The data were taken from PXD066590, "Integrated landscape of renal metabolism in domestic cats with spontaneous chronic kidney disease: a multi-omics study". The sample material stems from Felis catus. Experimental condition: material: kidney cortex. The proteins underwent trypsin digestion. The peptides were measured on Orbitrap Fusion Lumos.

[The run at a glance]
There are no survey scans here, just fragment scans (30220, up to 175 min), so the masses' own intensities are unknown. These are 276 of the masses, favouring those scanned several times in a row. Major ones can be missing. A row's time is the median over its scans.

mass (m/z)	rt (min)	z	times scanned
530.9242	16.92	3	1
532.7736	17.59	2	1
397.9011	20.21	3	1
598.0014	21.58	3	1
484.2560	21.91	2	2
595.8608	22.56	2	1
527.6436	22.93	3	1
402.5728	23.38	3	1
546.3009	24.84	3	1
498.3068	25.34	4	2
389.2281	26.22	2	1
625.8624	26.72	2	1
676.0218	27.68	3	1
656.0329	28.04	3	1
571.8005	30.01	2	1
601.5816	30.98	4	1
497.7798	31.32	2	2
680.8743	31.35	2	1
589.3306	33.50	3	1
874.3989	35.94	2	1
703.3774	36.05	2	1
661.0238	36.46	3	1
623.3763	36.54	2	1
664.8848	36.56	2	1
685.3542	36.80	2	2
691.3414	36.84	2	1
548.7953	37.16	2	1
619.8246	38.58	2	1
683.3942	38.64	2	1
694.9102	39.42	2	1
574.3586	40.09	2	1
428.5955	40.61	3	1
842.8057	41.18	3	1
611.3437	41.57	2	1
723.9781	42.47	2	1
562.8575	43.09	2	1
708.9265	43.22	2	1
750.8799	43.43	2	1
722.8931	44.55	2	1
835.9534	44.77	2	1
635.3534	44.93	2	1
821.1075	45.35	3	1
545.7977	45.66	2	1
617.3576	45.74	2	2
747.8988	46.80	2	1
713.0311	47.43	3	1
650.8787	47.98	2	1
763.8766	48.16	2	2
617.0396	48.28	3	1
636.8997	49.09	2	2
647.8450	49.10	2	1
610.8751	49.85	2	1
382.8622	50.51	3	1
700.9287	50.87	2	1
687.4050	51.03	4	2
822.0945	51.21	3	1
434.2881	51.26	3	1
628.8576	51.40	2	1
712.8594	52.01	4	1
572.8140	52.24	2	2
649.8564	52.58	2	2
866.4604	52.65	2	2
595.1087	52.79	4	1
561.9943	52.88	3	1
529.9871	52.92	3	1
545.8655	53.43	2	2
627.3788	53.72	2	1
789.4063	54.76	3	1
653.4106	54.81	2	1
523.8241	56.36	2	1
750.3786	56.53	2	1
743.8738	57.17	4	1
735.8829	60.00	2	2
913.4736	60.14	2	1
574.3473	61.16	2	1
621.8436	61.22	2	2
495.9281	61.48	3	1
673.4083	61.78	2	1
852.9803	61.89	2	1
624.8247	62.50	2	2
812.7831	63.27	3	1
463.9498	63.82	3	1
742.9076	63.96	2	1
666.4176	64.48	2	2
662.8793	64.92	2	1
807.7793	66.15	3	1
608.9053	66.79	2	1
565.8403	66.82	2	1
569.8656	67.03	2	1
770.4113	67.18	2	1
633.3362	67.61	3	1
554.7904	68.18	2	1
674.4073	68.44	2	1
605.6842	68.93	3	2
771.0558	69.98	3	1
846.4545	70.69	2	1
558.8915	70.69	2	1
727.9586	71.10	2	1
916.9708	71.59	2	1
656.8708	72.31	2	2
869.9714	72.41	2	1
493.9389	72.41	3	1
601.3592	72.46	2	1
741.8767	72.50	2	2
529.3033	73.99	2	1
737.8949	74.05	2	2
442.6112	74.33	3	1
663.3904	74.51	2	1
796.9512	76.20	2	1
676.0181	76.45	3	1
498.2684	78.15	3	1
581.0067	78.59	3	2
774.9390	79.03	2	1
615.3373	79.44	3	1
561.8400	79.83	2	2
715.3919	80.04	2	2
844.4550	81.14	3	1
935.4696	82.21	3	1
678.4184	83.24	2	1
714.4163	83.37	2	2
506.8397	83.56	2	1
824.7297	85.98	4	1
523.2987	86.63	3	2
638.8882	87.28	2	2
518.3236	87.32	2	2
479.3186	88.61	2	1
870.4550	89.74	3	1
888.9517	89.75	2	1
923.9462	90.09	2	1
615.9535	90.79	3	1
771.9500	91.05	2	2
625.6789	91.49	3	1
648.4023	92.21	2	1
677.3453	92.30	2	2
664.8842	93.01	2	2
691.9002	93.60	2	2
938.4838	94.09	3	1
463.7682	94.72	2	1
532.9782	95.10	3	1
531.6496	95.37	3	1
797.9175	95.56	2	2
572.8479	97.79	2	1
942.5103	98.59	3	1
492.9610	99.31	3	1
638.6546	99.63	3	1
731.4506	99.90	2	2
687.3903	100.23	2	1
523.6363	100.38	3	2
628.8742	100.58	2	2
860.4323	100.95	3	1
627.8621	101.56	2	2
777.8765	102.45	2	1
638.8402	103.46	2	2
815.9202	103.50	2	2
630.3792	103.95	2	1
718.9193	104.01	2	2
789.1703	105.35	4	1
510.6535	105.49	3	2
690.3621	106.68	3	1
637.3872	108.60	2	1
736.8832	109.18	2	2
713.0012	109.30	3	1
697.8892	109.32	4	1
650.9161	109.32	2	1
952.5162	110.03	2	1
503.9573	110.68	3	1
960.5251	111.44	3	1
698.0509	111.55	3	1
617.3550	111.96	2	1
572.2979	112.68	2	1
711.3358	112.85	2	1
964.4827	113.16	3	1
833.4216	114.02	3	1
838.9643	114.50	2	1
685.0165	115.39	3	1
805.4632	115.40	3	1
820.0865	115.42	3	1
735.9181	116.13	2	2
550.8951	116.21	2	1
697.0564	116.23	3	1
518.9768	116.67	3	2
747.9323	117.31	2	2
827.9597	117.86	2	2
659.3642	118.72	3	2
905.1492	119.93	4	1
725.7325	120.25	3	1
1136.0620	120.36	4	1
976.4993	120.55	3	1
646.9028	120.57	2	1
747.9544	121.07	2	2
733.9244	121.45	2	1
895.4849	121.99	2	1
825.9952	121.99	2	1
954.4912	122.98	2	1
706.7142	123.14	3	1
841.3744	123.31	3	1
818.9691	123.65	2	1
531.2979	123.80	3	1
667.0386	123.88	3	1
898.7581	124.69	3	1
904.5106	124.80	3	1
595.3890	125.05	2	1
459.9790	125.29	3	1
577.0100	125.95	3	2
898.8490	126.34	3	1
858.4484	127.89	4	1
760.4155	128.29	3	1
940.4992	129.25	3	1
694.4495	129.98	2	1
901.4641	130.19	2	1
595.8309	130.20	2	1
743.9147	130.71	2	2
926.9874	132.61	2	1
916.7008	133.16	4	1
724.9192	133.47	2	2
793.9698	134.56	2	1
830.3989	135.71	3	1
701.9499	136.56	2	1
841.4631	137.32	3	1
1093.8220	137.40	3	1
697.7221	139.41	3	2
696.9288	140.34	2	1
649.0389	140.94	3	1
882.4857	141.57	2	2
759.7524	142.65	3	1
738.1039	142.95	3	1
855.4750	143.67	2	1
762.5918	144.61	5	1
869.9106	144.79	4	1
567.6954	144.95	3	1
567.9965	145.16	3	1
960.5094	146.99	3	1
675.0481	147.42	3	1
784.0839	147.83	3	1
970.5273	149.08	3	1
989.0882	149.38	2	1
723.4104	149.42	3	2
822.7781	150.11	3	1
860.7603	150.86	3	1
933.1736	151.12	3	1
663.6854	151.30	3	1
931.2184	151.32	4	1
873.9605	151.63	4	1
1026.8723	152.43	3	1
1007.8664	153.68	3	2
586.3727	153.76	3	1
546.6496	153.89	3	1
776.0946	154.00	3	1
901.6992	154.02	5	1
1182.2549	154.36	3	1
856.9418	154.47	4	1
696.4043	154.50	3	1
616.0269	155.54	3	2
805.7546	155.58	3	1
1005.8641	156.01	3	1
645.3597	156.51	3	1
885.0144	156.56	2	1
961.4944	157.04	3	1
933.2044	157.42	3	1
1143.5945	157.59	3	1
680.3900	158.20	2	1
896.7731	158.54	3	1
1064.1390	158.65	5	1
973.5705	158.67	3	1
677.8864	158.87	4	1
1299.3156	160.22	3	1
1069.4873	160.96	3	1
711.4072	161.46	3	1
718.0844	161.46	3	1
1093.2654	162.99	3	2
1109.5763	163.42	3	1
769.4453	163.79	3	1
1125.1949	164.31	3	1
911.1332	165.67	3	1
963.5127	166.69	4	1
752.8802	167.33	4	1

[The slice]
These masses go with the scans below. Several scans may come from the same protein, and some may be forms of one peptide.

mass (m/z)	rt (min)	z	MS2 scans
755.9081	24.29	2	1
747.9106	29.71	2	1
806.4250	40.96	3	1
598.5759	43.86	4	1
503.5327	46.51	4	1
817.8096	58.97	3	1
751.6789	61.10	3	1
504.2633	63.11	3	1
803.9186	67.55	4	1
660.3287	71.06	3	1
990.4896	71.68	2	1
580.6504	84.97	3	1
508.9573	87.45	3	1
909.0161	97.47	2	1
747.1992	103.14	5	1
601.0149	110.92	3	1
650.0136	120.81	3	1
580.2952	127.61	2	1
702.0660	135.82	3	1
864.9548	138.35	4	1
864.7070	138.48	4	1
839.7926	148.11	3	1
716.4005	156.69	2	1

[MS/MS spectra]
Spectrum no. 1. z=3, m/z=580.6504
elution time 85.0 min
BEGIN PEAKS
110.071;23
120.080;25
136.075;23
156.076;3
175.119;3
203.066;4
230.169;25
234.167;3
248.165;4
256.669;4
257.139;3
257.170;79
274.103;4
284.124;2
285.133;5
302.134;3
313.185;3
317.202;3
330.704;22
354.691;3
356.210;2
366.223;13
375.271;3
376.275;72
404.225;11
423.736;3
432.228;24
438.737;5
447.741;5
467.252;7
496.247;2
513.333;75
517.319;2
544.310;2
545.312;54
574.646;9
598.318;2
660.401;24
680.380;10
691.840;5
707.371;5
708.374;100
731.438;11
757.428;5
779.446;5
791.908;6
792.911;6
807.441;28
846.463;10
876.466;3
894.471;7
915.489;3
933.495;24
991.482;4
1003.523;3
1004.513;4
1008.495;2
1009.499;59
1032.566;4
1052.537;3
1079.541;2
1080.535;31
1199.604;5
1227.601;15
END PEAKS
Sequence: [TMT6plex]-SDLYVSDAFHK[TMT6plex] [0.99]
Labelled peaks: 376.275 = y(1), 513.333 = y(2), 257.170 = y(2)²⁺, 660.401 = y(3), 330.704 = y(3)²⁺, 731.438 = y(4), 366.223 = y(4)²⁺, 846.463 = y(5), 423.736 = y(5)²⁺, 933.495 = y(6), 467.252 = y(6)²⁺, 1032.566 = y(7), 598.318 = y(8)²⁺, 317.202 = b(1), 432.228 = b(2), 545.312 = b(3), 708.374 = b(4), 807.441 = b(5), 894.471 = b(6), 1009.499 = b(7), 1080.535 = b(8), 1227.601 = b(9), 915.489 = y(6)-H2O, 876.466 = b(6)-H2O, 991.482 = b(7)-H2O, 517.319 = a(3), 680.380 = a(4), 779.446 = a(5), 1052.537 = a(8), 1199.604 = a(9), 574.646 = p-H2O³⁺, 203.066 = int(SD), 257.139 = int(FH-CO), 274.103 = int(SDA), 284.124 = int(VSD-H2O), 285.133 = int(FH), 302.134 = int(VSD), 110.071 = imm H, 120.080 = imm F, 136.075 = imm Y, 230.169 = cleaved tag

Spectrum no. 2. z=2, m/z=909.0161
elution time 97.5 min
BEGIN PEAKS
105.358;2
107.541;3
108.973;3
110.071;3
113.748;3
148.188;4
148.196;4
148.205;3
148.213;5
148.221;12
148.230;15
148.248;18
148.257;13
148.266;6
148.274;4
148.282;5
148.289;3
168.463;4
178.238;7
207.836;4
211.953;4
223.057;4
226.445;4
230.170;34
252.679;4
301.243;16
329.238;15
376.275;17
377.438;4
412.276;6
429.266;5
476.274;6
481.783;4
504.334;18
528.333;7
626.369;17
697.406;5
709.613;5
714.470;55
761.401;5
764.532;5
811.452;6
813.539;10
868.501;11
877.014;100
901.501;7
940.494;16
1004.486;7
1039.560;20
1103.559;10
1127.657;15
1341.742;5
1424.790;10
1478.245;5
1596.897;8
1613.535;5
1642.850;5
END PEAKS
Sequence: [TMT6plex]-VM[Oxidation]VDANEVPIQK[TMT6plex] [0.99]
Labelled peaks: 376.275 = y(1), 504.334 = y(2), 714.470 = y(4), 813.539 = y(5), 1127.657 = y(8), 1341.742 = y(10), 329.238 = b(1), 476.274 = b(2), 761.401 = b(5), 1004.486 = b(7), 1103.559 = b(8), 1424.790 = y(11)-CH4SO, 412.276 = b(2)-CH4SO, 626.369 = b(4)-CH4SO, 697.406 = b(5)-CH4SO, 811.452 = b(6)-CH4SO, 940.494 = b(7)-CH4SO, 1039.560 = b(8)-CH4SO, 301.243 = a(1), 877.014 = p-CH4SO²⁺, 230.170 = cleaved tag

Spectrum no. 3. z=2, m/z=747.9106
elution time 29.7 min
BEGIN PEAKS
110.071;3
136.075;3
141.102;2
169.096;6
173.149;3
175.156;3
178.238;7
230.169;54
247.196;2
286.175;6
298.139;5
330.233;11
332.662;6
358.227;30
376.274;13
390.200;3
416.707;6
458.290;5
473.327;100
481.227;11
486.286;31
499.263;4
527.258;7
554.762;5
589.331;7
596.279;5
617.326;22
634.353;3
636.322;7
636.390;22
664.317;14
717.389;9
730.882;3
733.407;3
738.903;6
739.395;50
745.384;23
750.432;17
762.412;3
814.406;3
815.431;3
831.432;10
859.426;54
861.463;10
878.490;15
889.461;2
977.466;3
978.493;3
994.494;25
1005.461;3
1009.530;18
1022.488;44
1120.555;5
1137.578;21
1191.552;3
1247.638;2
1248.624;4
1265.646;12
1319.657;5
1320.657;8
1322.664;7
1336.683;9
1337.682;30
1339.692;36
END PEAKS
Sequence: [TMT6plex]-QQMQNYPK[TMT6plex] [0.99]
Labelled peaks: 376.274 = y(1), 473.327 = y(2), 636.390 = y(3), 750.432 = y(4), 878.490 = y(5), 1009.530 = y(6), 1137.578 = y(7), 358.227 = b(1), 486.286 = b(2), 617.326 = b(3), 745.384 = b(4), 859.426 = b(5), 1022.488 = b(6), 733.407 = y(4)-NH3, 861.463 = y(5)-NH3, 1120.555 = y(7)-NH3, 1005.461 = b(6)-NH3, 330.233 = a(1), 458.290 = a(2), 589.331 = a(3), 717.389 = a(4), 831.432 = a(5), 994.494 = a(6), 738.903 = p-H2O²⁺, 739.395 = p-NH3²⁺, 136.075 = imm Y, 230.169 = cleaved tag

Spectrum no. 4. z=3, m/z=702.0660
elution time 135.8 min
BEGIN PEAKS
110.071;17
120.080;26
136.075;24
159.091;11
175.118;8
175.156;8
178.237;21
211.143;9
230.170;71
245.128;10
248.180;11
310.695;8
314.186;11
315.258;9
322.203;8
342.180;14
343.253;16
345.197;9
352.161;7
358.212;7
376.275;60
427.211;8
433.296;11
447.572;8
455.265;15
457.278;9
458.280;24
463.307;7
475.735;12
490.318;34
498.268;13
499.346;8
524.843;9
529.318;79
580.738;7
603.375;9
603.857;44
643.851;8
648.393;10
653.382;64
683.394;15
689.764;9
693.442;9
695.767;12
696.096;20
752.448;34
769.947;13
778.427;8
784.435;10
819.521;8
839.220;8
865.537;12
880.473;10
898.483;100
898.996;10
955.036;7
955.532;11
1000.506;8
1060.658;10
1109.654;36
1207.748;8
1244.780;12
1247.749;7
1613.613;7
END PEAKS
Sequence: [TMT6plex]-DLAPGTNPPFLVYNK[TMT6plex] [0.99]
Labelled peaks: 376.275 = y(1), 490.318 = y(2), 653.382 = y(3), 752.448 = y(4), 865.537 = y(5), 1109.654 = y(7), 603.857 = y(8)²⁺, 345.197 = b(1), 458.280 = b(2), 529.318 = b(3), 683.394 = b(5), 784.435 = b(6), 898.483 = b(7), 880.473 = b(7)-H2O, 245.128 = int(PF), 342.180 = int(PPF), 358.212 = int(PFL), 455.265 = int(PPFL), 457.278 = int(PFLV), 120.080 = imm F, 136.075 = imm Y, 230.170 = cleaved tag

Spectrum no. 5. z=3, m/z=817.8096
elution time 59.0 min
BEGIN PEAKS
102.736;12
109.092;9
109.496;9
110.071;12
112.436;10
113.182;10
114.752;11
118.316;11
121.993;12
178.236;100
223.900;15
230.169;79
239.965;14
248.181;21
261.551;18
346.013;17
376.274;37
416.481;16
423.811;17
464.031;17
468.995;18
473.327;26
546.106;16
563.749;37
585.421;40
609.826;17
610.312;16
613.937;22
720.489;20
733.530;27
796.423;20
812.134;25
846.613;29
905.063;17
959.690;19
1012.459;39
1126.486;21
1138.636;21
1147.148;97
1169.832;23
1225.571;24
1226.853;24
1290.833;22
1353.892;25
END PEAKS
Sequence: [TMT6plex]-HNEETGDNVGPLIIK[TMT6plex]K[TMT6plex] [0.99]
Labelled peaks: 376.274 = y(1), 733.530 = y(2), 846.613 = y(3), 423.811 = y(3)²⁺, 959.690 = y(4), 1169.832 = y(6), 585.421 = y(6)²⁺, 1226.853 = y(7), 613.937 = y(7)²⁺, 720.489 = y(9)²⁺, 610.312 = b(3), 1012.459 = b(7), 1126.486 = b(8), 563.749 = b(8)²⁺, 1225.571 = b(9), 812.134 = p-NH3³⁺, 110.071 = imm H, 230.169 = cleaved tag

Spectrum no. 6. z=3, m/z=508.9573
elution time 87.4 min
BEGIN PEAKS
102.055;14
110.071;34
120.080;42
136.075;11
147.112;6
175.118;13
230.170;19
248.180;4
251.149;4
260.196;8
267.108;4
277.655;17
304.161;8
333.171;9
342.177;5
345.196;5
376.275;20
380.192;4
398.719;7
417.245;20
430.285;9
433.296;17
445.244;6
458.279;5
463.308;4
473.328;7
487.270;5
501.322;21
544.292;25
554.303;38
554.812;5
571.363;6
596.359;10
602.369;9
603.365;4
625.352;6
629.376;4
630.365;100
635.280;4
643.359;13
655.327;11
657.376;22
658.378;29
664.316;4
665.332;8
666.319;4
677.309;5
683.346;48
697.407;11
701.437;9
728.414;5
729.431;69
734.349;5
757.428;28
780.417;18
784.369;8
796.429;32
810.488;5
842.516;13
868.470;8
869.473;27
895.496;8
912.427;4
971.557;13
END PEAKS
Sequence: [TMT6plex]-VTAEVIEHLER [0.99]
Labelled peaks: 175.118 = y(1), 304.161 = y(2), 417.245 = y(3), 554.303 = y(4), 277.655 = y(4)²⁺, 683.346 = y(5), 342.177 = y(5)²⁺, 796.429 = y(6), 398.719 = y(6)²⁺, 895.496 = y(7), 430.285 = b(2), 501.322 = b(3), 630.365 = b(4), 729.431 = b(5), 842.516 = b(6), 971.557 = b(7), 554.812 = b(8)²⁺, 665.332 = y(5)-H2O, 666.319 = y(5)-NH3, 333.171 = y(5)-H2O²⁺, 473.328 = a(3), 602.369 = a(4), 701.437 = a(5), 251.149 = int(HL), 267.108 = int(EH), 380.192 = int(IEH), 102.055 = imm E, 110.071 = imm H, 230.170 = cleaved tag

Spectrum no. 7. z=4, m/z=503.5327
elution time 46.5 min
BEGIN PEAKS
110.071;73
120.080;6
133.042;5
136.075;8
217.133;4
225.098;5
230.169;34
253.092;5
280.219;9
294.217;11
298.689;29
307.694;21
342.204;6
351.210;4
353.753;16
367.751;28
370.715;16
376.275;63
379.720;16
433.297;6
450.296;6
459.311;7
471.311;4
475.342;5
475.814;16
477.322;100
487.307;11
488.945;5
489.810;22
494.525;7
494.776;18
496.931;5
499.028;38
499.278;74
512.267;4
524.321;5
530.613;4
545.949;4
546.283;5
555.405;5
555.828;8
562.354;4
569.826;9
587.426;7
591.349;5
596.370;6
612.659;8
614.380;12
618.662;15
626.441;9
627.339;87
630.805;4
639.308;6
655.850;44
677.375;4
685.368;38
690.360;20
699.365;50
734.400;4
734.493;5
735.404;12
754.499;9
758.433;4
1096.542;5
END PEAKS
Sequence: [TMT6plex]-K[TMT6plex]FPFC[Carbamidomethyl]DGSHTK[TMT6plex] [0.99]
Labelled peaks: 376.275 = y(1), 477.322 = y(2), 614.380 = y(3), 307.694 = y(3)²⁺, 351.210 = y(4)²⁺, 758.433 = y(5), 379.720 = y(5)²⁺, 639.308 = y(9)²⁺, 587.426 = b(1), 294.217 = b(1)²⁺, 734.493 = b(2), 367.751 = b(2)²⁺, 489.810 = b(4)²⁺, 569.826 = b(5)²⁺, 627.339 = b(6)²⁺, 655.850 = b(7)²⁺, 699.365 = b(8)²⁺, 512.267 = b(9)³⁺, 545.949 = b(10)³⁺, 459.311 = y(2)-H2O, 596.370 = y(3)-H2O, 298.689 = y(3)-H2O²⁺, 342.204 = y(4)-H2O²⁺, 370.715 = y(5)-H2O²⁺, 690.360 = b(8)-H2O²⁺, 499.028 = p-H2O⁴⁺, 499.278 = p-NH3⁴⁺, 225.098 = int(SH), 110.071 = imm H, 120.080 = imm F, 133.042 = imm C(cam), 230.169 = cleaved tag, 546.283 = b(10)³⁺ 13C

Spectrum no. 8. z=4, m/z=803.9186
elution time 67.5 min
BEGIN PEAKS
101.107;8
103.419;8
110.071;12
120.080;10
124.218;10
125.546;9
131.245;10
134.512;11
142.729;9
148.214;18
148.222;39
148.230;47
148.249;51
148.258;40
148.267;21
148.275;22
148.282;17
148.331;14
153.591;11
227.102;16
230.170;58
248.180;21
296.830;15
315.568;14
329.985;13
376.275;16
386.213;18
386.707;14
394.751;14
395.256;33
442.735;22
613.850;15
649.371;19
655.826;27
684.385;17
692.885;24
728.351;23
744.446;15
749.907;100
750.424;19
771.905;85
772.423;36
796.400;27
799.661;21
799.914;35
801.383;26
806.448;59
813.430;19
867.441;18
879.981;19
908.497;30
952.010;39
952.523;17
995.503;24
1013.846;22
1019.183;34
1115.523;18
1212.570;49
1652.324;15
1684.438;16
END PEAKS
Sequence: [TMT6plex]-AMK[TMT6plex]PPGGEASNLFGSPEEAAPSSRPNR [0.99]
Labelled peaks: 386.213 = y(3), 813.430 = y(7), 442.735 = y(8)²⁺, 655.826 = y(12)²⁺, 801.383 = y(15)²⁺, 1115.523 = y(22)²⁺, 1212.570 = y(24)²⁺, 395.256 = b(3)²⁺, 613.850 = b(8)²⁺, 649.371 = b(9)²⁺, 692.885 = b(10)²⁺, 749.907 = b(11)²⁺, 806.448 = b(12)²⁺, 879.981 = b(13)²⁺, 908.497 = b(14)²⁺, 952.010 = b(15)²⁺, 796.400 = y(7)-NH3, 867.441 = y(8)-NH3, 799.661 = p-NH3⁴⁺, 227.102 = int(PE), 120.080 = imm F, 230.170 = cleaved tag, 799.914 = p-NH3⁴⁺ 13C

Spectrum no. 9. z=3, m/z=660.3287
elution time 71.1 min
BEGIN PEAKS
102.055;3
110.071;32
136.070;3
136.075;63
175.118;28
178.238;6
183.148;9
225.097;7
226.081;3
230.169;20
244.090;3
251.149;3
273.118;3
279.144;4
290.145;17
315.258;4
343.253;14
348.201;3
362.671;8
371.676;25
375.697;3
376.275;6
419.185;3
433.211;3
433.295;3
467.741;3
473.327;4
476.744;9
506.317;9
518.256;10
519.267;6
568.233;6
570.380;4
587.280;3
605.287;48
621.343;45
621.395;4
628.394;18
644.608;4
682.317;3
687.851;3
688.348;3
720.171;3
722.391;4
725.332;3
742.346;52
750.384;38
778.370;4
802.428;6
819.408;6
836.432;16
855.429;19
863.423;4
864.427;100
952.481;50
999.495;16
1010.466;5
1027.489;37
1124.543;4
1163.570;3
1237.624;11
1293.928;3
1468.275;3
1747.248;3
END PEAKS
Sequence: [TMT6plex]-LYDENYPIHSVEDR [0.99]
Labelled peaks: 175.118 = y(1), 290.145 = y(2), 419.185 = y(3), 518.256 = y(4), 605.287 = y(5), 742.346 = y(6), 371.676 = y(6)²⁺, 855.429 = y(7), 952.481 = y(8), 476.744 = y(8)²⁺, 343.253 = b(1), 506.317 = b(2), 621.343 = b(3), 750.384 = b(4), 864.427 = b(5), 1027.489 = b(6), 1124.543 = b(7), 1237.624 = b(8), 687.851 = b(9)²⁺, 273.118 = y(2)-NH3, 587.280 = y(5)-H2O, 362.671 = y(6)-H2O²⁺, 467.741 = y(8)-H2O²⁺, 1010.466 = b(6)-NH3, 315.258 = a(1), 722.391 = a(4), 836.432 = a(5), 999.495 = a(6), 225.097 = int(HS), 226.081 = int(EN-H2O), 244.090 = int(EN), 251.149 = int(IH), 348.201 = int(PIH), 102.055 = imm E, 110.071 = imm H, 136.075 = imm Y, 230.169 = cleaved tag, 688.348 = b(9)²⁺ 13C

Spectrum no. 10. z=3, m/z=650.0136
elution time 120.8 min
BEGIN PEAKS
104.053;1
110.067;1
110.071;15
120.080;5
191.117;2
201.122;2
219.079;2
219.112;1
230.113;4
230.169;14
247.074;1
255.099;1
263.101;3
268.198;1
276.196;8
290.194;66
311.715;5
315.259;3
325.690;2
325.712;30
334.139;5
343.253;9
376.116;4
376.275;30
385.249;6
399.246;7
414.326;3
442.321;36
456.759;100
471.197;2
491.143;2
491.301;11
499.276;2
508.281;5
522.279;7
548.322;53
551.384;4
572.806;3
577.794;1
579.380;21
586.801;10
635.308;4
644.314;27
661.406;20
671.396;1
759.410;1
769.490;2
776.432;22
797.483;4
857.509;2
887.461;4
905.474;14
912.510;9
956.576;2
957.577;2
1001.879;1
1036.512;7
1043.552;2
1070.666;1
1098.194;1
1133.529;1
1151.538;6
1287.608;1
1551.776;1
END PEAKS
Sequence: [TMT6plex]-IVHAFDMEDLGDK[TMT6plex] [0.99]
Labelled peaks: 376.275 = y(1), 491.301 = y(2), 548.322 = y(3), 661.406 = y(4), 776.432 = y(5), 905.474 = y(6), 1036.512 = y(7), 1151.538 = y(8), 343.253 = b(1), 442.321 = b(2), 579.380 = b(3), 290.194 = b(3)²⁺, 325.712 = b(4)²⁺, 797.483 = b(5), 399.246 = b(5)²⁺, 912.510 = b(6), 456.759 = b(6)²⁺, 1043.552 = b(7), 522.279 = b(7)²⁺, 586.801 = b(8)²⁺, 644.314 = b(9)²⁺, 759.410 = y(5)-NH3, 887.461 = y(6)-H2O, 1133.529 = y(8)-H2O, 577.794 = b(8)-H2O²⁺, 635.308 = b(9)-H2O²⁺, 315.259 = a(1), 414.326 = a(2), 551.384 = a(3), 769.490 = a(5), 191.117 = int(AF-CO), 219.079 = int(DM-CO), 219.112 = int(AF), 247.074 = int(DM), 263.101 = int(FD), 334.139 = int(AFD), 376.116 = int(DME), 471.197 = int(HAFD), 491.143 = int(DMED), 104.053 = imm M, 110.071 = imm H, 120.080 = imm F, 230.169 = cleaved tag

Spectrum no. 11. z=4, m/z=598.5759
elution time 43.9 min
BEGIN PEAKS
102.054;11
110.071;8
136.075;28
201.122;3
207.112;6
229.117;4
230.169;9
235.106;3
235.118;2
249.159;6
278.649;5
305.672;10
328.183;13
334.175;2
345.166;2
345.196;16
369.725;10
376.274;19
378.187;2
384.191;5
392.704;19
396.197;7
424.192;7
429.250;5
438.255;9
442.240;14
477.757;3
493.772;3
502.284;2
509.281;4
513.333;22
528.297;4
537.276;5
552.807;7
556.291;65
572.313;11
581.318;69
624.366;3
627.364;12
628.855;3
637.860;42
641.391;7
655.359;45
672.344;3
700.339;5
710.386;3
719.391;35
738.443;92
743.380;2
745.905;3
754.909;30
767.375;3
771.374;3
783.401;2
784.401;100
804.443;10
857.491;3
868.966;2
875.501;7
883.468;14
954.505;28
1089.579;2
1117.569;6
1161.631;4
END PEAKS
Sequence: [TMT6plex]-DPNVEVAYIGTQHPQHK[TMT6plex] [0.99]
Labelled peaks: 376.274 = y(1), 513.333 = y(2), 641.391 = y(3), 738.443 = y(4), 369.725 = y(4)²⁺, 875.501 = y(5), 438.255 = y(5)²⁺, 502.284 = y(6)²⁺, 552.807 = y(7)²⁺, 1161.631 = y(8), 581.318 = y(8)²⁺, 637.860 = y(9)²⁺, 719.391 = y(10)²⁺, 754.909 = y(11)²⁺, 804.443 = y(12)²⁺, 868.966 = y(13)²⁺, 345.196 = b(1), 556.291 = b(3), 655.359 = b(4), 784.401 = b(5), 883.468 = b(6), 954.505 = b(7), 1117.569 = b(8), 624.366 = y(3)-NH3, 493.772 = y(6)-NH3²⁺, 572.313 = y(8)-H2O²⁺, 628.855 = y(9)-H2O²⁺, 710.386 = y(10)-H2O²⁺, 745.905 = y(11)-H2O²⁺, 767.375 = b(5)-NH3, 528.297 = a(3), 627.364 = a(4), 1089.579 = a(8), 201.122 = int(VE-CO), 207.112 = int(AY-CO), 229.117 = int(VE), 235.106 = int(AY), 235.118 = int(HP), 328.183 = int(VEV), 334.175 = int(VAY), 424.192 = int(GTQH), 102.054 = imm E, 110.071 = imm H, 136.075 = imm Y, 230.169 = cleaved tag

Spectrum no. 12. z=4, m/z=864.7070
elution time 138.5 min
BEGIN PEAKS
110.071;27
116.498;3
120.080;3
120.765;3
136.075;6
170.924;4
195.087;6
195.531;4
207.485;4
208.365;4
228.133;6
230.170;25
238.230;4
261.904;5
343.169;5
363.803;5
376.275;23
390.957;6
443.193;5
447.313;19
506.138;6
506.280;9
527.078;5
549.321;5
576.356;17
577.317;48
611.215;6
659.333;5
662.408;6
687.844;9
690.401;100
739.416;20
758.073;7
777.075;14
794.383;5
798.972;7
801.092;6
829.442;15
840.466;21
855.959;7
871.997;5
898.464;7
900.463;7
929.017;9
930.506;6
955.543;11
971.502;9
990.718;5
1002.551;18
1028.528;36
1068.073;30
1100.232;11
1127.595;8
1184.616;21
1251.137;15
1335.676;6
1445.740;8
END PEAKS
Sequence: [TMT6plex]-EFALPPAPGK[TMT6plex]EFNFMHGVGMTYEAK[TMT6plex] [0.99]
Labelled peaks: 376.275 = y(1), 447.313 = y(2), 576.356 = y(3), 739.416 = y(4), 840.466 = y(5), 971.502 = y(6), 1028.528 = y(7), 1127.595 = y(8), 1184.616 = y(9), 1251.137 = y(18)²⁺, 506.280 = b(2), 577.317 = b(3), 690.401 = b(4), 955.543 = b(7), 871.997 = b(12)²⁺, 929.017 = b(13)²⁺, 1002.551 = b(14)²⁺, 1068.073 = b(15)²⁺, 758.073 = b(16)³⁺, 777.075 = b(17)³⁺, 549.321 = a(3), 662.408 = a(4), 195.087 = int(HG), 110.071 = imm H, 120.080 = imm F, 136.075 = imm Y, 230.170 = cleaved tag

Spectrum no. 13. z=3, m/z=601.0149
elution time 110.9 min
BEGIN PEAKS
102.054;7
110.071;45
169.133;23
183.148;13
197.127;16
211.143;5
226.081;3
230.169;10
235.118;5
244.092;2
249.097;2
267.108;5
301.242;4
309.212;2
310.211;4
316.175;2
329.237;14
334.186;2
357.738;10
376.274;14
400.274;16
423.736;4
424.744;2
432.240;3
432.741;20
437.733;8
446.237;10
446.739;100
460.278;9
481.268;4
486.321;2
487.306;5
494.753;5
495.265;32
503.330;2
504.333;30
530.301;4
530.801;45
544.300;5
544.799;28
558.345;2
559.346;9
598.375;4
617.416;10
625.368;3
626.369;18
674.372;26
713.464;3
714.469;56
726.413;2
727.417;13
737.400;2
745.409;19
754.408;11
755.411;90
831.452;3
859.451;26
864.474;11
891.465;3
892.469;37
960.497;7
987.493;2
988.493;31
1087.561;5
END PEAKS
Against scan 2, this peptide measures about 15.99 Da lighter. The peaks in common include scan 2's b(1), y(1), y(2) and y(4). Shifted by that mass: scan 2's b(2) to 460.278, b(5) to 745.409, b(7) to 988.493, b(8) to 1087.561.
Sequence: [TMT6plex]-VMVDANEVPIQK[TMT6plex] [0.99]
Labelled peaks: 376.274 = y(1), 504.333 = y(2), 617.416 = y(3), 309.212 = y(3)²⁺, 714.469 = y(4), 357.738 = y(4)²⁺, 329.237 = b(1), 460.278 = b(2), 559.346 = b(3), 674.372 = b(4), 745.409 = b(5), 859.451 = b(6), 988.493 = b(7), 1087.561 = b(8), 486.321 = y(2)-H2O, 487.306 = y(2)-NH3, 301.242 = a(1), 831.452 = a(6), 960.497 = a(7), 310.211 = int(VPI), 102.054 = imm E, 230.169 = cleaved tag

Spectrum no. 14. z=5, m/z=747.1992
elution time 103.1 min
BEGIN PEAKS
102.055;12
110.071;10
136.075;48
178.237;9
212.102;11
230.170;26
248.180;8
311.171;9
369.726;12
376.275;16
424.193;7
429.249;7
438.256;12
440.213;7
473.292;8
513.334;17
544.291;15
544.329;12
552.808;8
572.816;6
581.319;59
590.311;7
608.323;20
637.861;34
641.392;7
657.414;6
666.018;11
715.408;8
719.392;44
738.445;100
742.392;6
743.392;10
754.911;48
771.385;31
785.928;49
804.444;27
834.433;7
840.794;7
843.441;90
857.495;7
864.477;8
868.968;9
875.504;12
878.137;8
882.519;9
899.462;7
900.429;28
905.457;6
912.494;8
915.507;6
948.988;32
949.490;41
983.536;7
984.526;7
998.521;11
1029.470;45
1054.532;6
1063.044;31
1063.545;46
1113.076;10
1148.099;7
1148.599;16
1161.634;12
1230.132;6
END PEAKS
Against scan 11, the neutral mass is about 1340.69 Da heavier. Recurring here: scan 11's y(7)²⁺, y(8), y(8)²⁺, y(9)²⁺, y(10)²⁺, y(11)²⁺, y(12)²⁺ and y(13)²⁺.
Sequence: [TMT6plex]-AYGSYEELAK[TMT6plex]DPNVEVAYIGTQHPQHK[TMT6plex] [0.99]
Labelled peaks: 376.275 = y(1), 513.334 = y(2), 641.392 = y(3), 738.445 = y(4), 369.726 = y(4)²⁺, 875.504 = y(5), 438.256 = y(5)²⁺, 552.808 = y(7)²⁺, 1161.634 = y(8), 581.319 = y(8)²⁺, 637.861 = y(9)²⁺, 719.392 = y(10)²⁺, 754.911 = y(11)²⁺, 804.444 = y(12)²⁺, 868.968 = y(13)²⁺, 608.323 = b(4), 771.385 = b(5), 900.429 = b(6), 1029.470 = b(7), 785.928 = b(10)²⁺, 843.441 = b(11)²⁺, 948.988 = b(13)²⁺, 998.521 = b(14)²⁺, 1063.044 = b(15)²⁺, 1148.099 = b(17)²⁺, 544.291 = y(7)-NH3²⁺, 590.311 = b(4)-H2O, 834.433 = b(11)-H2O²⁺, 1054.532 = b(15)-NH3²⁺, 743.392 = a(5), 212.102 = int(PN), 311.171 = int(PNV), 424.193 = int(GTQH), 440.213 = int(PNVE), 473.292 = int(K[TMT6plex]D), 544.329 = int(AK[TMT6plex]D), 657.414 = int(LAK[TMT6plex]D), 102.055 = imm E, 110.071 = imm H, 136.075 = imm Y, 230.170 = cleaved tag, 949.490 = b(13)²⁺ 13C, 1063.545 = b(15)²⁺ 13C, 1148.599 = b(17)²⁺ 13C

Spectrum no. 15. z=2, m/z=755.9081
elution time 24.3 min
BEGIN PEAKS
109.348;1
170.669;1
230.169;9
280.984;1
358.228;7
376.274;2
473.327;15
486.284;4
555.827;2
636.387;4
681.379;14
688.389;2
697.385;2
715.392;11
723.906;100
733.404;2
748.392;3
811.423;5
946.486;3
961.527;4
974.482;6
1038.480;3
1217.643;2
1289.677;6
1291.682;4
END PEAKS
Against scan 3, this peptide measures about 15.99 Da heavier. Shared peaks include that scan's b(1), b(2), y(1), y(2) and y(3). Shifted by that mass: that scan's b(6) to 1038.480.
Sequence: [TMT6plex]-QQM[Oxidation]QNYPK[TMT6plex] [0.99]
Labelled peaks: 376.274 = y(1), 473.327 = y(2), 636.387 = y(3), 358.228 = b(1), 486.284 = b(2), 1038.480 = b(6), 733.404 = y(4)-NH3, 961.527 = y(6)-CH4SO, 811.423 = b(5)-CH4SO, 974.482 = b(6)-CH4SO, 723.906 = p-CH4SO²⁺, 230.169 = cleaved tag

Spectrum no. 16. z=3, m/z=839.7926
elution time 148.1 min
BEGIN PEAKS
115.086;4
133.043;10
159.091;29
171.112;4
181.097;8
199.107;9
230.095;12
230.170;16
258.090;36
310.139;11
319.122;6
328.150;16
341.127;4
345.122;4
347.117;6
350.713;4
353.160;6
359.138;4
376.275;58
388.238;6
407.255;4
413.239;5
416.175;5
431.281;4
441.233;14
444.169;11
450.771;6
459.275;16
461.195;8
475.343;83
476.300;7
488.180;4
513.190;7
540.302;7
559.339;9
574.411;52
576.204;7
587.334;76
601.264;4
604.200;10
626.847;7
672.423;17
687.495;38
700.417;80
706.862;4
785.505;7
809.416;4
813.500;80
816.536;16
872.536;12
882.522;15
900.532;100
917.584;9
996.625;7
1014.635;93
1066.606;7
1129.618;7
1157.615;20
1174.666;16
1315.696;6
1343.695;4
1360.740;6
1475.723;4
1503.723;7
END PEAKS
Sequence: [TMT6plex]-GTAQILSPC[Carbamidomethyl]WC[Carbamidomethyl]PTELVVK[TMT6plex] [0.99]
Labelled peaks: 376.275 = y(1), 475.343 = y(2), 574.411 = y(3), 687.495 = y(4), 816.536 = y(5), 917.584 = y(6), 1014.635 = y(7), 1174.666 = y(8), 1360.740 = y(9), 809.416 = y(11)²⁺, 388.238 = b(2), 459.275 = b(3), 587.334 = b(4), 700.417 = b(5), 813.500 = b(6), 900.532 = b(7), 1157.615 = b(9), 1343.695 = b(10), 1503.723 = b(11), 996.625 = y(7)-H2O, 882.522 = b(7)-H2O, 431.281 = a(3), 559.339 = a(4), 672.423 = a(5), 785.505 = a(6), 872.536 = a(7), 1129.618 = a(9), 1315.696 = a(10), 1475.723 = a(11), 171.112 = int(PT-CO), 181.097 = int(PT-H2O), 199.107 = int(PT), 230.095 = int(PC[Carbamidomethyl]-CO), 258.090 = int(PC[Carbamidomethyl]), 310.139 = int(PTE-H2O), 319.122 = int(C[Carbamidomethyl]W-CO), 328.150 = int(PTE), 341.127 = int(C[Carbamidomethyl]PT-H2O), 345.122 = int(SPC[Carbamidomethyl]), 347.117 = int(C[Carbamidomethyl]W), 359.138 = int(C[Carbamidomethyl]PT), 441.233 = int(PTEL), 444.169 = int(PC[Carbamidomethyl]W), 488.180 = int(C[Carbamidomethyl]PTE), 540.302 = int(PTELV), 604.200 = int(PC[Carbamidomethyl]WC[Carbamidomethyl]), 133.043 = imm C(cam), 159.091 = imm W, 230.170 = cleaved tag

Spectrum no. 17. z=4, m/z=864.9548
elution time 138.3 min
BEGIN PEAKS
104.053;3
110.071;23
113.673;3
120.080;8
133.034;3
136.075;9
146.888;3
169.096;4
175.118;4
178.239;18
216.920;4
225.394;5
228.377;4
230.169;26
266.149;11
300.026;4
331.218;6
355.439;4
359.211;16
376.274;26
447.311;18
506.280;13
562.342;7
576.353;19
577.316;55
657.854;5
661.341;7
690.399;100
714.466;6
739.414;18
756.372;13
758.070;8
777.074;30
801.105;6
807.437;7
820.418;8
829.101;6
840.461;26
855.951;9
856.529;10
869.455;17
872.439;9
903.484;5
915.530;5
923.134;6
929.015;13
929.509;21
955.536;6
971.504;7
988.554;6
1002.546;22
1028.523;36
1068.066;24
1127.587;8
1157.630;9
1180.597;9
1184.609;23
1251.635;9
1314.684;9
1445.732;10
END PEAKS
Against scan 12, the neutral mass is about 0.99 Da heavier. The peaks in common include scan 12's y(2), y(3), y(4), y(5), y(6), y(7), y(8) and y(9). Moved by the same mass, divided by the ion's charge: that scan's b(13)²⁺ to 929.509, y(18)²⁺ to 1251.635.
Sequence: [TMT6plex]-EFALPPAPGK[TMT6plex]EFN[Deamidated]FMHGVGMTYEAK[TMT6plex] [0.60]; or [TMT6plex]-EFALPPAPGK[TMT6plex]EFNFMHGVGMTYEAK[TMT6plex] isolated at M+1 [0.25]
The extra dalton could be deamidation or an isotope peak.
Labelled peaks for the first candidate: 376.274 = y(1), 447.311 = y(2), 576.353 = y(3), 739.414 = y(4), 840.461 = y(5), 971.504 = y(6), 1028.523 = y(7), 1127.587 = y(8), 1184.609 = y(9), 661.341 = y(10)²⁺, 1251.635 = y(18)²⁺, 923.134 = y(21)³⁺, 359.211 = b(1), 506.280 = b(2), 577.316 = b(3), 690.399 = b(4), 955.536 = b(7), 929.509 = b(13)²⁺, 331.218 = a(1), 169.096 = int(PA), 266.149 = int(PPA), 104.053 = imm M, 110.071 = imm H, 120.080 = imm F, 136.075 = imm Y, 230.169 = cleaved tag

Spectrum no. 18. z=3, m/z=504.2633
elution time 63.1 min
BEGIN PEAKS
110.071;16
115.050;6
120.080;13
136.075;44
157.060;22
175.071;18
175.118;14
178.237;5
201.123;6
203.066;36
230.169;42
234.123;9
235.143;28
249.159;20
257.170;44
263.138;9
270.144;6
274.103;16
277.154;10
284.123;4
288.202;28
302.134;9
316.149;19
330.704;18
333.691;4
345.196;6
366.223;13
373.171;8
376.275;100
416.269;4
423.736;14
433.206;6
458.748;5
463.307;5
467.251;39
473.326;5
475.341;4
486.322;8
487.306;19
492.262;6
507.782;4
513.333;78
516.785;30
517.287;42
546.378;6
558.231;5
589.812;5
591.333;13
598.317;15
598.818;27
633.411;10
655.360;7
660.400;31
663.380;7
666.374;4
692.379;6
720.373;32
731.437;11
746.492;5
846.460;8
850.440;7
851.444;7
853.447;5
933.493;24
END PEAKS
Relative to scan 1, the neutral mass is about 229.16 Da lighter. The peaks in common include scan 1's y(3)²⁺, y(4), y(4)²⁺, y(5), y(5)²⁺, y(6), y(6)²⁺ and y(8)²⁺. Shifted by that mass: that scan's b(2) to 203.066, b(3) to 316.149.
Sequence: SDLYVSDAFHK[TMT6plex] [0.99]
Labelled peaks: 376.275 = y(1), 513.333 = y(2), 257.170 = y(2)²⁺, 660.400 = y(3), 330.704 = y(3)²⁺, 731.437 = y(4), 366.223 = y(4)²⁺, 846.460 = y(5), 423.736 = y(5)²⁺, 933.493 = y(6), 467.251 = y(6)²⁺, 516.785 = y(7)²⁺, 598.317 = y(8)²⁺, 203.066 = b(2), 316.149 = b(3), 507.782 = y(7)-H2O²⁺, 175.071 = a(2), 235.143 = int(YV-CO), 249.159 = int(LY-CO), 263.138 = int(YV), 274.103 = int(SDA), 277.154 = int(LY), 284.123 = int(VSD-H2O), 302.134 = int(VSD), 373.171 = int(VSDA), 110.071 = imm H, 120.080 = imm F, 136.075 = imm Y, 230.169 = cleaved tag

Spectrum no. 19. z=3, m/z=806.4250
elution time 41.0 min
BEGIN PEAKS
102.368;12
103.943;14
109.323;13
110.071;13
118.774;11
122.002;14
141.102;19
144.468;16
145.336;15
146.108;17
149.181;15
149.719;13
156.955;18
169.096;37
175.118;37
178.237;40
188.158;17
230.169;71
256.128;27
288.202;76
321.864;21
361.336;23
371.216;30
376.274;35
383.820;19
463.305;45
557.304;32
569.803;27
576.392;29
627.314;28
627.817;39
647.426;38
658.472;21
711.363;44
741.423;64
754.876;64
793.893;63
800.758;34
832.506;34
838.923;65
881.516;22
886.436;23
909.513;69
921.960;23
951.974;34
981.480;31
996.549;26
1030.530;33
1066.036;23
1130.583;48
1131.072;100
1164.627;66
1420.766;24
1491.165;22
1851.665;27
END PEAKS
Sequence: [TMT6plex]-EEGREPAPASPASPAPAGVEIR [0.90]
Labelled peaks: 175.118 = y(1), 288.202 = y(2), 741.423 = y(7), 371.216 = y(7)²⁺, 909.513 = y(9), 996.549 = y(10), 1164.627 = y(12), 627.314 = b(10)²⁺, 711.363 = b(12)²⁺, 754.876 = b(13)²⁺, 838.923 = b(15)²⁺, 981.480 = b(7)-NH3, 256.128 = int(PAS), 230.169 = cleaved tag, 627.817 = b(10)²⁺ 13C

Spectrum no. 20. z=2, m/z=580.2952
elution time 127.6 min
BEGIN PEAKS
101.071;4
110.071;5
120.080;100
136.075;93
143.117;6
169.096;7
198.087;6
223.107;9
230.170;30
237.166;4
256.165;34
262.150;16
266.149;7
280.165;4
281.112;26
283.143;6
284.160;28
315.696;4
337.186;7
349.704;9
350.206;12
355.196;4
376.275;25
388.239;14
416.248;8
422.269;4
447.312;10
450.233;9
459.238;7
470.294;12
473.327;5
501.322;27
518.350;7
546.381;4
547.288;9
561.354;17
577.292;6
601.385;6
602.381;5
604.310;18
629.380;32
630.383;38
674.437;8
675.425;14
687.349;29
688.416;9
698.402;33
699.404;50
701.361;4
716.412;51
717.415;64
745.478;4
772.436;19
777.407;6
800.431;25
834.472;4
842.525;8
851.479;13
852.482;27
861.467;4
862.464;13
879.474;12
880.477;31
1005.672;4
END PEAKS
Sequence: [TMT6plex]-GTLQSYFD [0.95]
Labelled peaks: 281.112 = y(2), 388.239 = b(2), 501.322 = b(3), 629.380 = b(4), 716.412 = b(5), 879.474 = b(6), 698.402 = b(5)-H2O, 861.467 = b(6)-H2O, 473.327 = a(3), 601.385 = a(4), 688.416 = a(5), 851.479 = a(6), 101.071 = imm Q, 120.080 = imm F, 136.075 = imm Y, 230.170 = cleaved tag

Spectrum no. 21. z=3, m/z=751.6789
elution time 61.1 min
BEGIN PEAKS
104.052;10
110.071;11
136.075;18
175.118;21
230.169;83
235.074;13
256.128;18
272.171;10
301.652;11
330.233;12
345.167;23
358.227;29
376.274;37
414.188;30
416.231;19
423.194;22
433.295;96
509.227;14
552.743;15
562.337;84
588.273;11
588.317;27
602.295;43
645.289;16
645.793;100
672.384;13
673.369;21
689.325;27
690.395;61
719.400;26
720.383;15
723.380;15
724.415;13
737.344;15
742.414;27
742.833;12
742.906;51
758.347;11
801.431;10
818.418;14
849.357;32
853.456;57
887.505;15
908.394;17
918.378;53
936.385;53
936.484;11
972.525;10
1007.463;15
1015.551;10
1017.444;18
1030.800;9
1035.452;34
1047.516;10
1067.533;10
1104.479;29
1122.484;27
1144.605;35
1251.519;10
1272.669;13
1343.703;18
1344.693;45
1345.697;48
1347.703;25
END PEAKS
Sequence: [TMT6plex]-ADGESC[Carbamidomethyl]SVSM[Oxidation]MYQEGK[TMT6plex] [0.70]; or [TMT6plex]-ADGESC[Carbamidomethyl]SVSMM[Oxidation]YQEGK[TMT6plex] [0.30]
These differ only in where the modification sits.
Labelled peaks for the first candidate: 376.274 = y(1), 433.295 = y(2), 562.337 = y(3), 690.395 = y(4), 853.456 = y(5), 416.231 = b(2), 602.295 = b(4), 689.325 = b(5), 849.357 = b(6), 936.385 = b(7), 1035.452 = b(8), 1122.484 = b(9), 672.384 = y(4)-H2O, 673.369 = y(4)-NH3, 1067.533 = y(7)-CH4SO, 918.378 = b(7)-H2O, 1017.444 = b(8)-H2O, 1104.479 = b(9)-H2O, 1251.519 = b(10)-H2O, 908.394 = a(7), 1007.463 = a(8), 235.074 = int(SM[Oxidation]), 104.052 = imm M, 136.075 = imm Y, 230.169 = cleaved tag

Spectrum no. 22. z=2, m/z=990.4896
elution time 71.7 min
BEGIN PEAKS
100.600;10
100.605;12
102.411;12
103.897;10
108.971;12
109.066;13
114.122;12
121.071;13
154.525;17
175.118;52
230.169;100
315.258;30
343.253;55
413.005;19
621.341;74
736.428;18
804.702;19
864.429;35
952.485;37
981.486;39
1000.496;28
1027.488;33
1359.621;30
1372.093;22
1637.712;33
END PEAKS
Sequence: [TMT6plex]-LYDENYPIHSVEDR isolated at M+1 [0.85]; or another sequence or form [0.15]
Labelled peaks: 175.118 = y(1), 952.485 = y(8), 343.253 = b(1), 621.341 = b(3), 864.429 = b(5), 1027.488 = b(6), 315.258 = a(1), 230.169 = cleaved tag

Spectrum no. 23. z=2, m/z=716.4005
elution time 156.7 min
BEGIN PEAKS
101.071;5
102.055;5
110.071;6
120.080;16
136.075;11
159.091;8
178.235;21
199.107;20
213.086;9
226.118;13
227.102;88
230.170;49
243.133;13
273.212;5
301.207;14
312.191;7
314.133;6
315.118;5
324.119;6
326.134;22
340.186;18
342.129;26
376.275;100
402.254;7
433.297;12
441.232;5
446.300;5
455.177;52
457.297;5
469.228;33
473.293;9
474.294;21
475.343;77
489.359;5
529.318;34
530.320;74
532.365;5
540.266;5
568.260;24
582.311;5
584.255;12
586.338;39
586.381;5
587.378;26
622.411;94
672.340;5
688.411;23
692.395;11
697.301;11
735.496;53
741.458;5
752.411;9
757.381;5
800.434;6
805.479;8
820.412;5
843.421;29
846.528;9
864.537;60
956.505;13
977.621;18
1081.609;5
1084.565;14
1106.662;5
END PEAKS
Sequence: [Acetyl]-ADPEIELFVK[TMT6plex] [0.99]
Labelled peaks: 376.275 = y(1), 475.343 = y(2), 622.411 = y(3), 735.496 = y(4), 864.537 = y(5), 977.621 = y(6), 1106.662 = y(7), 326.134 = b(3), 455.177 = b(4), 568.260 = b(5), 697.301 = b(6), 846.528 = y(5)-H2O, 540.266 = a(5), 199.107 = int(PE-CO), 213.086 = int(DP), 227.102 = int(PE), 243.133 = int(EI), 324.119 = int(DPE-H2O), 340.186 = int(PEI), 342.129 = int(DPE), 469.228 = int(PEIE), 582.311 = int(PEIEL), 102.055 = imm E, 120.080 = imm F, 230.170 = cleaved tag

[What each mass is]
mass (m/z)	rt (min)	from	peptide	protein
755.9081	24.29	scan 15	[TMT6plex]-QQM[Oxidation]QNYPK[TMT6plex]	CD63
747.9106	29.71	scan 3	[TMT6plex]-QQMQNYPK[TMT6plex]	CD63
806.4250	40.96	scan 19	[TMT6plex]-EEGREPAPASPASPAPAGVEIR	DPYSL3
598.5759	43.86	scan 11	[TMT6plex]-DPNVEVAYIGTQHPQHK[TMT6plex]	BAX
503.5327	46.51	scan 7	[TMT6plex]-K[TMT6plex]FPFC[Carbamidomethyl]DGSHTK[TMT6plex]	CISD1
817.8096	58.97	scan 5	[TMT6plex]-HNEETGDNVGPLIIK[TMT6plex]K[TMT6plex]	CISD1
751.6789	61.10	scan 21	[TMT6plex]-ADGESC[Carbamidomethyl]SVSM[Oxidation]MYQEGK[TMT6plex] (site uncertain)	SERPINC1
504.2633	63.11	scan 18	SDLYVSDAFHK[TMT6plex]	SERPINC1
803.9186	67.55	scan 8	[TMT6plex]-AMK[TMT6plex]PPGGEASNLFGSPEEAAPSSRPNR	JPT2
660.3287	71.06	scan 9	[TMT6plex]-LYDENYPIHSVEDR	GATM
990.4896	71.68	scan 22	[TMT6plex]-LYDENYPIHSVEDR isolated at M+1	GATM
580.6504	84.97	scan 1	[TMT6plex]-SDLYVSDAFHK[TMT6plex]	SERPINC1
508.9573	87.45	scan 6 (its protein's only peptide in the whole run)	[TMT6plex]-VTAEVIEHLER	GATC (rests on one peptide)
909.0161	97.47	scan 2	[TMT6plex]-VM[Oxidation]VDANEVPIQK[TMT6plex]	GATM
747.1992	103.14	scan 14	[TMT6plex]-AYGSYEELAK[TMT6plex]DPNVEVAYIGTQHPQHK[TMT6plex]	BAX
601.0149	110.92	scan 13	[TMT6plex]-VMVDANEVPIQK[TMT6plex]	GATM
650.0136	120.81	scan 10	[TMT6plex]-IVHAFDMEDLGDK[TMT6plex]	CISD1
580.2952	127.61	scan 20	[TMT6plex]-GTLQSYFD	GATM
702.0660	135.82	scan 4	[TMT6plex]-DLAPGTNPPFLVYNK[TMT6plex]	CLIC2
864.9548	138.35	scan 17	[TMT6plex]-EFALPPAPGK[TMT6plex]EFN[Deamidated]FMHGVGMTYEAK[TMT6plex] (uncertain)	BAX
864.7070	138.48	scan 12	[TMT6plex]-EFALPPAPGK[TMT6plex]EFNFMHGVGMTYEAK[TMT6plex]	BAX
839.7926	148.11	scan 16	[TMT6plex]-GTAQILSPC[Carbamidomethyl]WC[Carbamidomethyl]PTELVVK[TMT6plex]	BAX
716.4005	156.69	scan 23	[Acetyl]-ADPEIELFVK[TMT6plex]	CLIC2

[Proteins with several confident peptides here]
- Scans 1, 18 and 21: 2 peptides of Serpin family C member 1 (SERPINC1, A0ABI7WBH0). These scans cover residues 274-289 and 392-402 of its 449 residues.
- Scans 2, 9, 13, 20 and 22: 3 peptides of Glycine amidinotransferase (GATM, A0ABI8A4C5). These scans cover residues 254-267, 402-413 and 448-455 of its 455 residues.
- Scans 4 and 23: 2 peptides of CLIC N-terminal domain-containing protein (CLIC2, A0ABI7VSX9). These scans cover residues 2-11 and 55-69 of its 283 residues.
- Scans 5, 7 and 10: 3 peptides of CDGSH iron-sulfur domain-containing protein 2 (CISD1, A0ABI7Z8T9). These scans cover residues 152-164 and 175-201 of its 204 residues.
- Scans 11, 12, 14, 16 and 17: 4 peptides of Trans-1,2-dihydrobenzene-1,2-diol dehydrogenase (BAX, A0ABI7Y8B6). These scans cover residues 54-80, 245-262 and 267-291 of its 335 residues.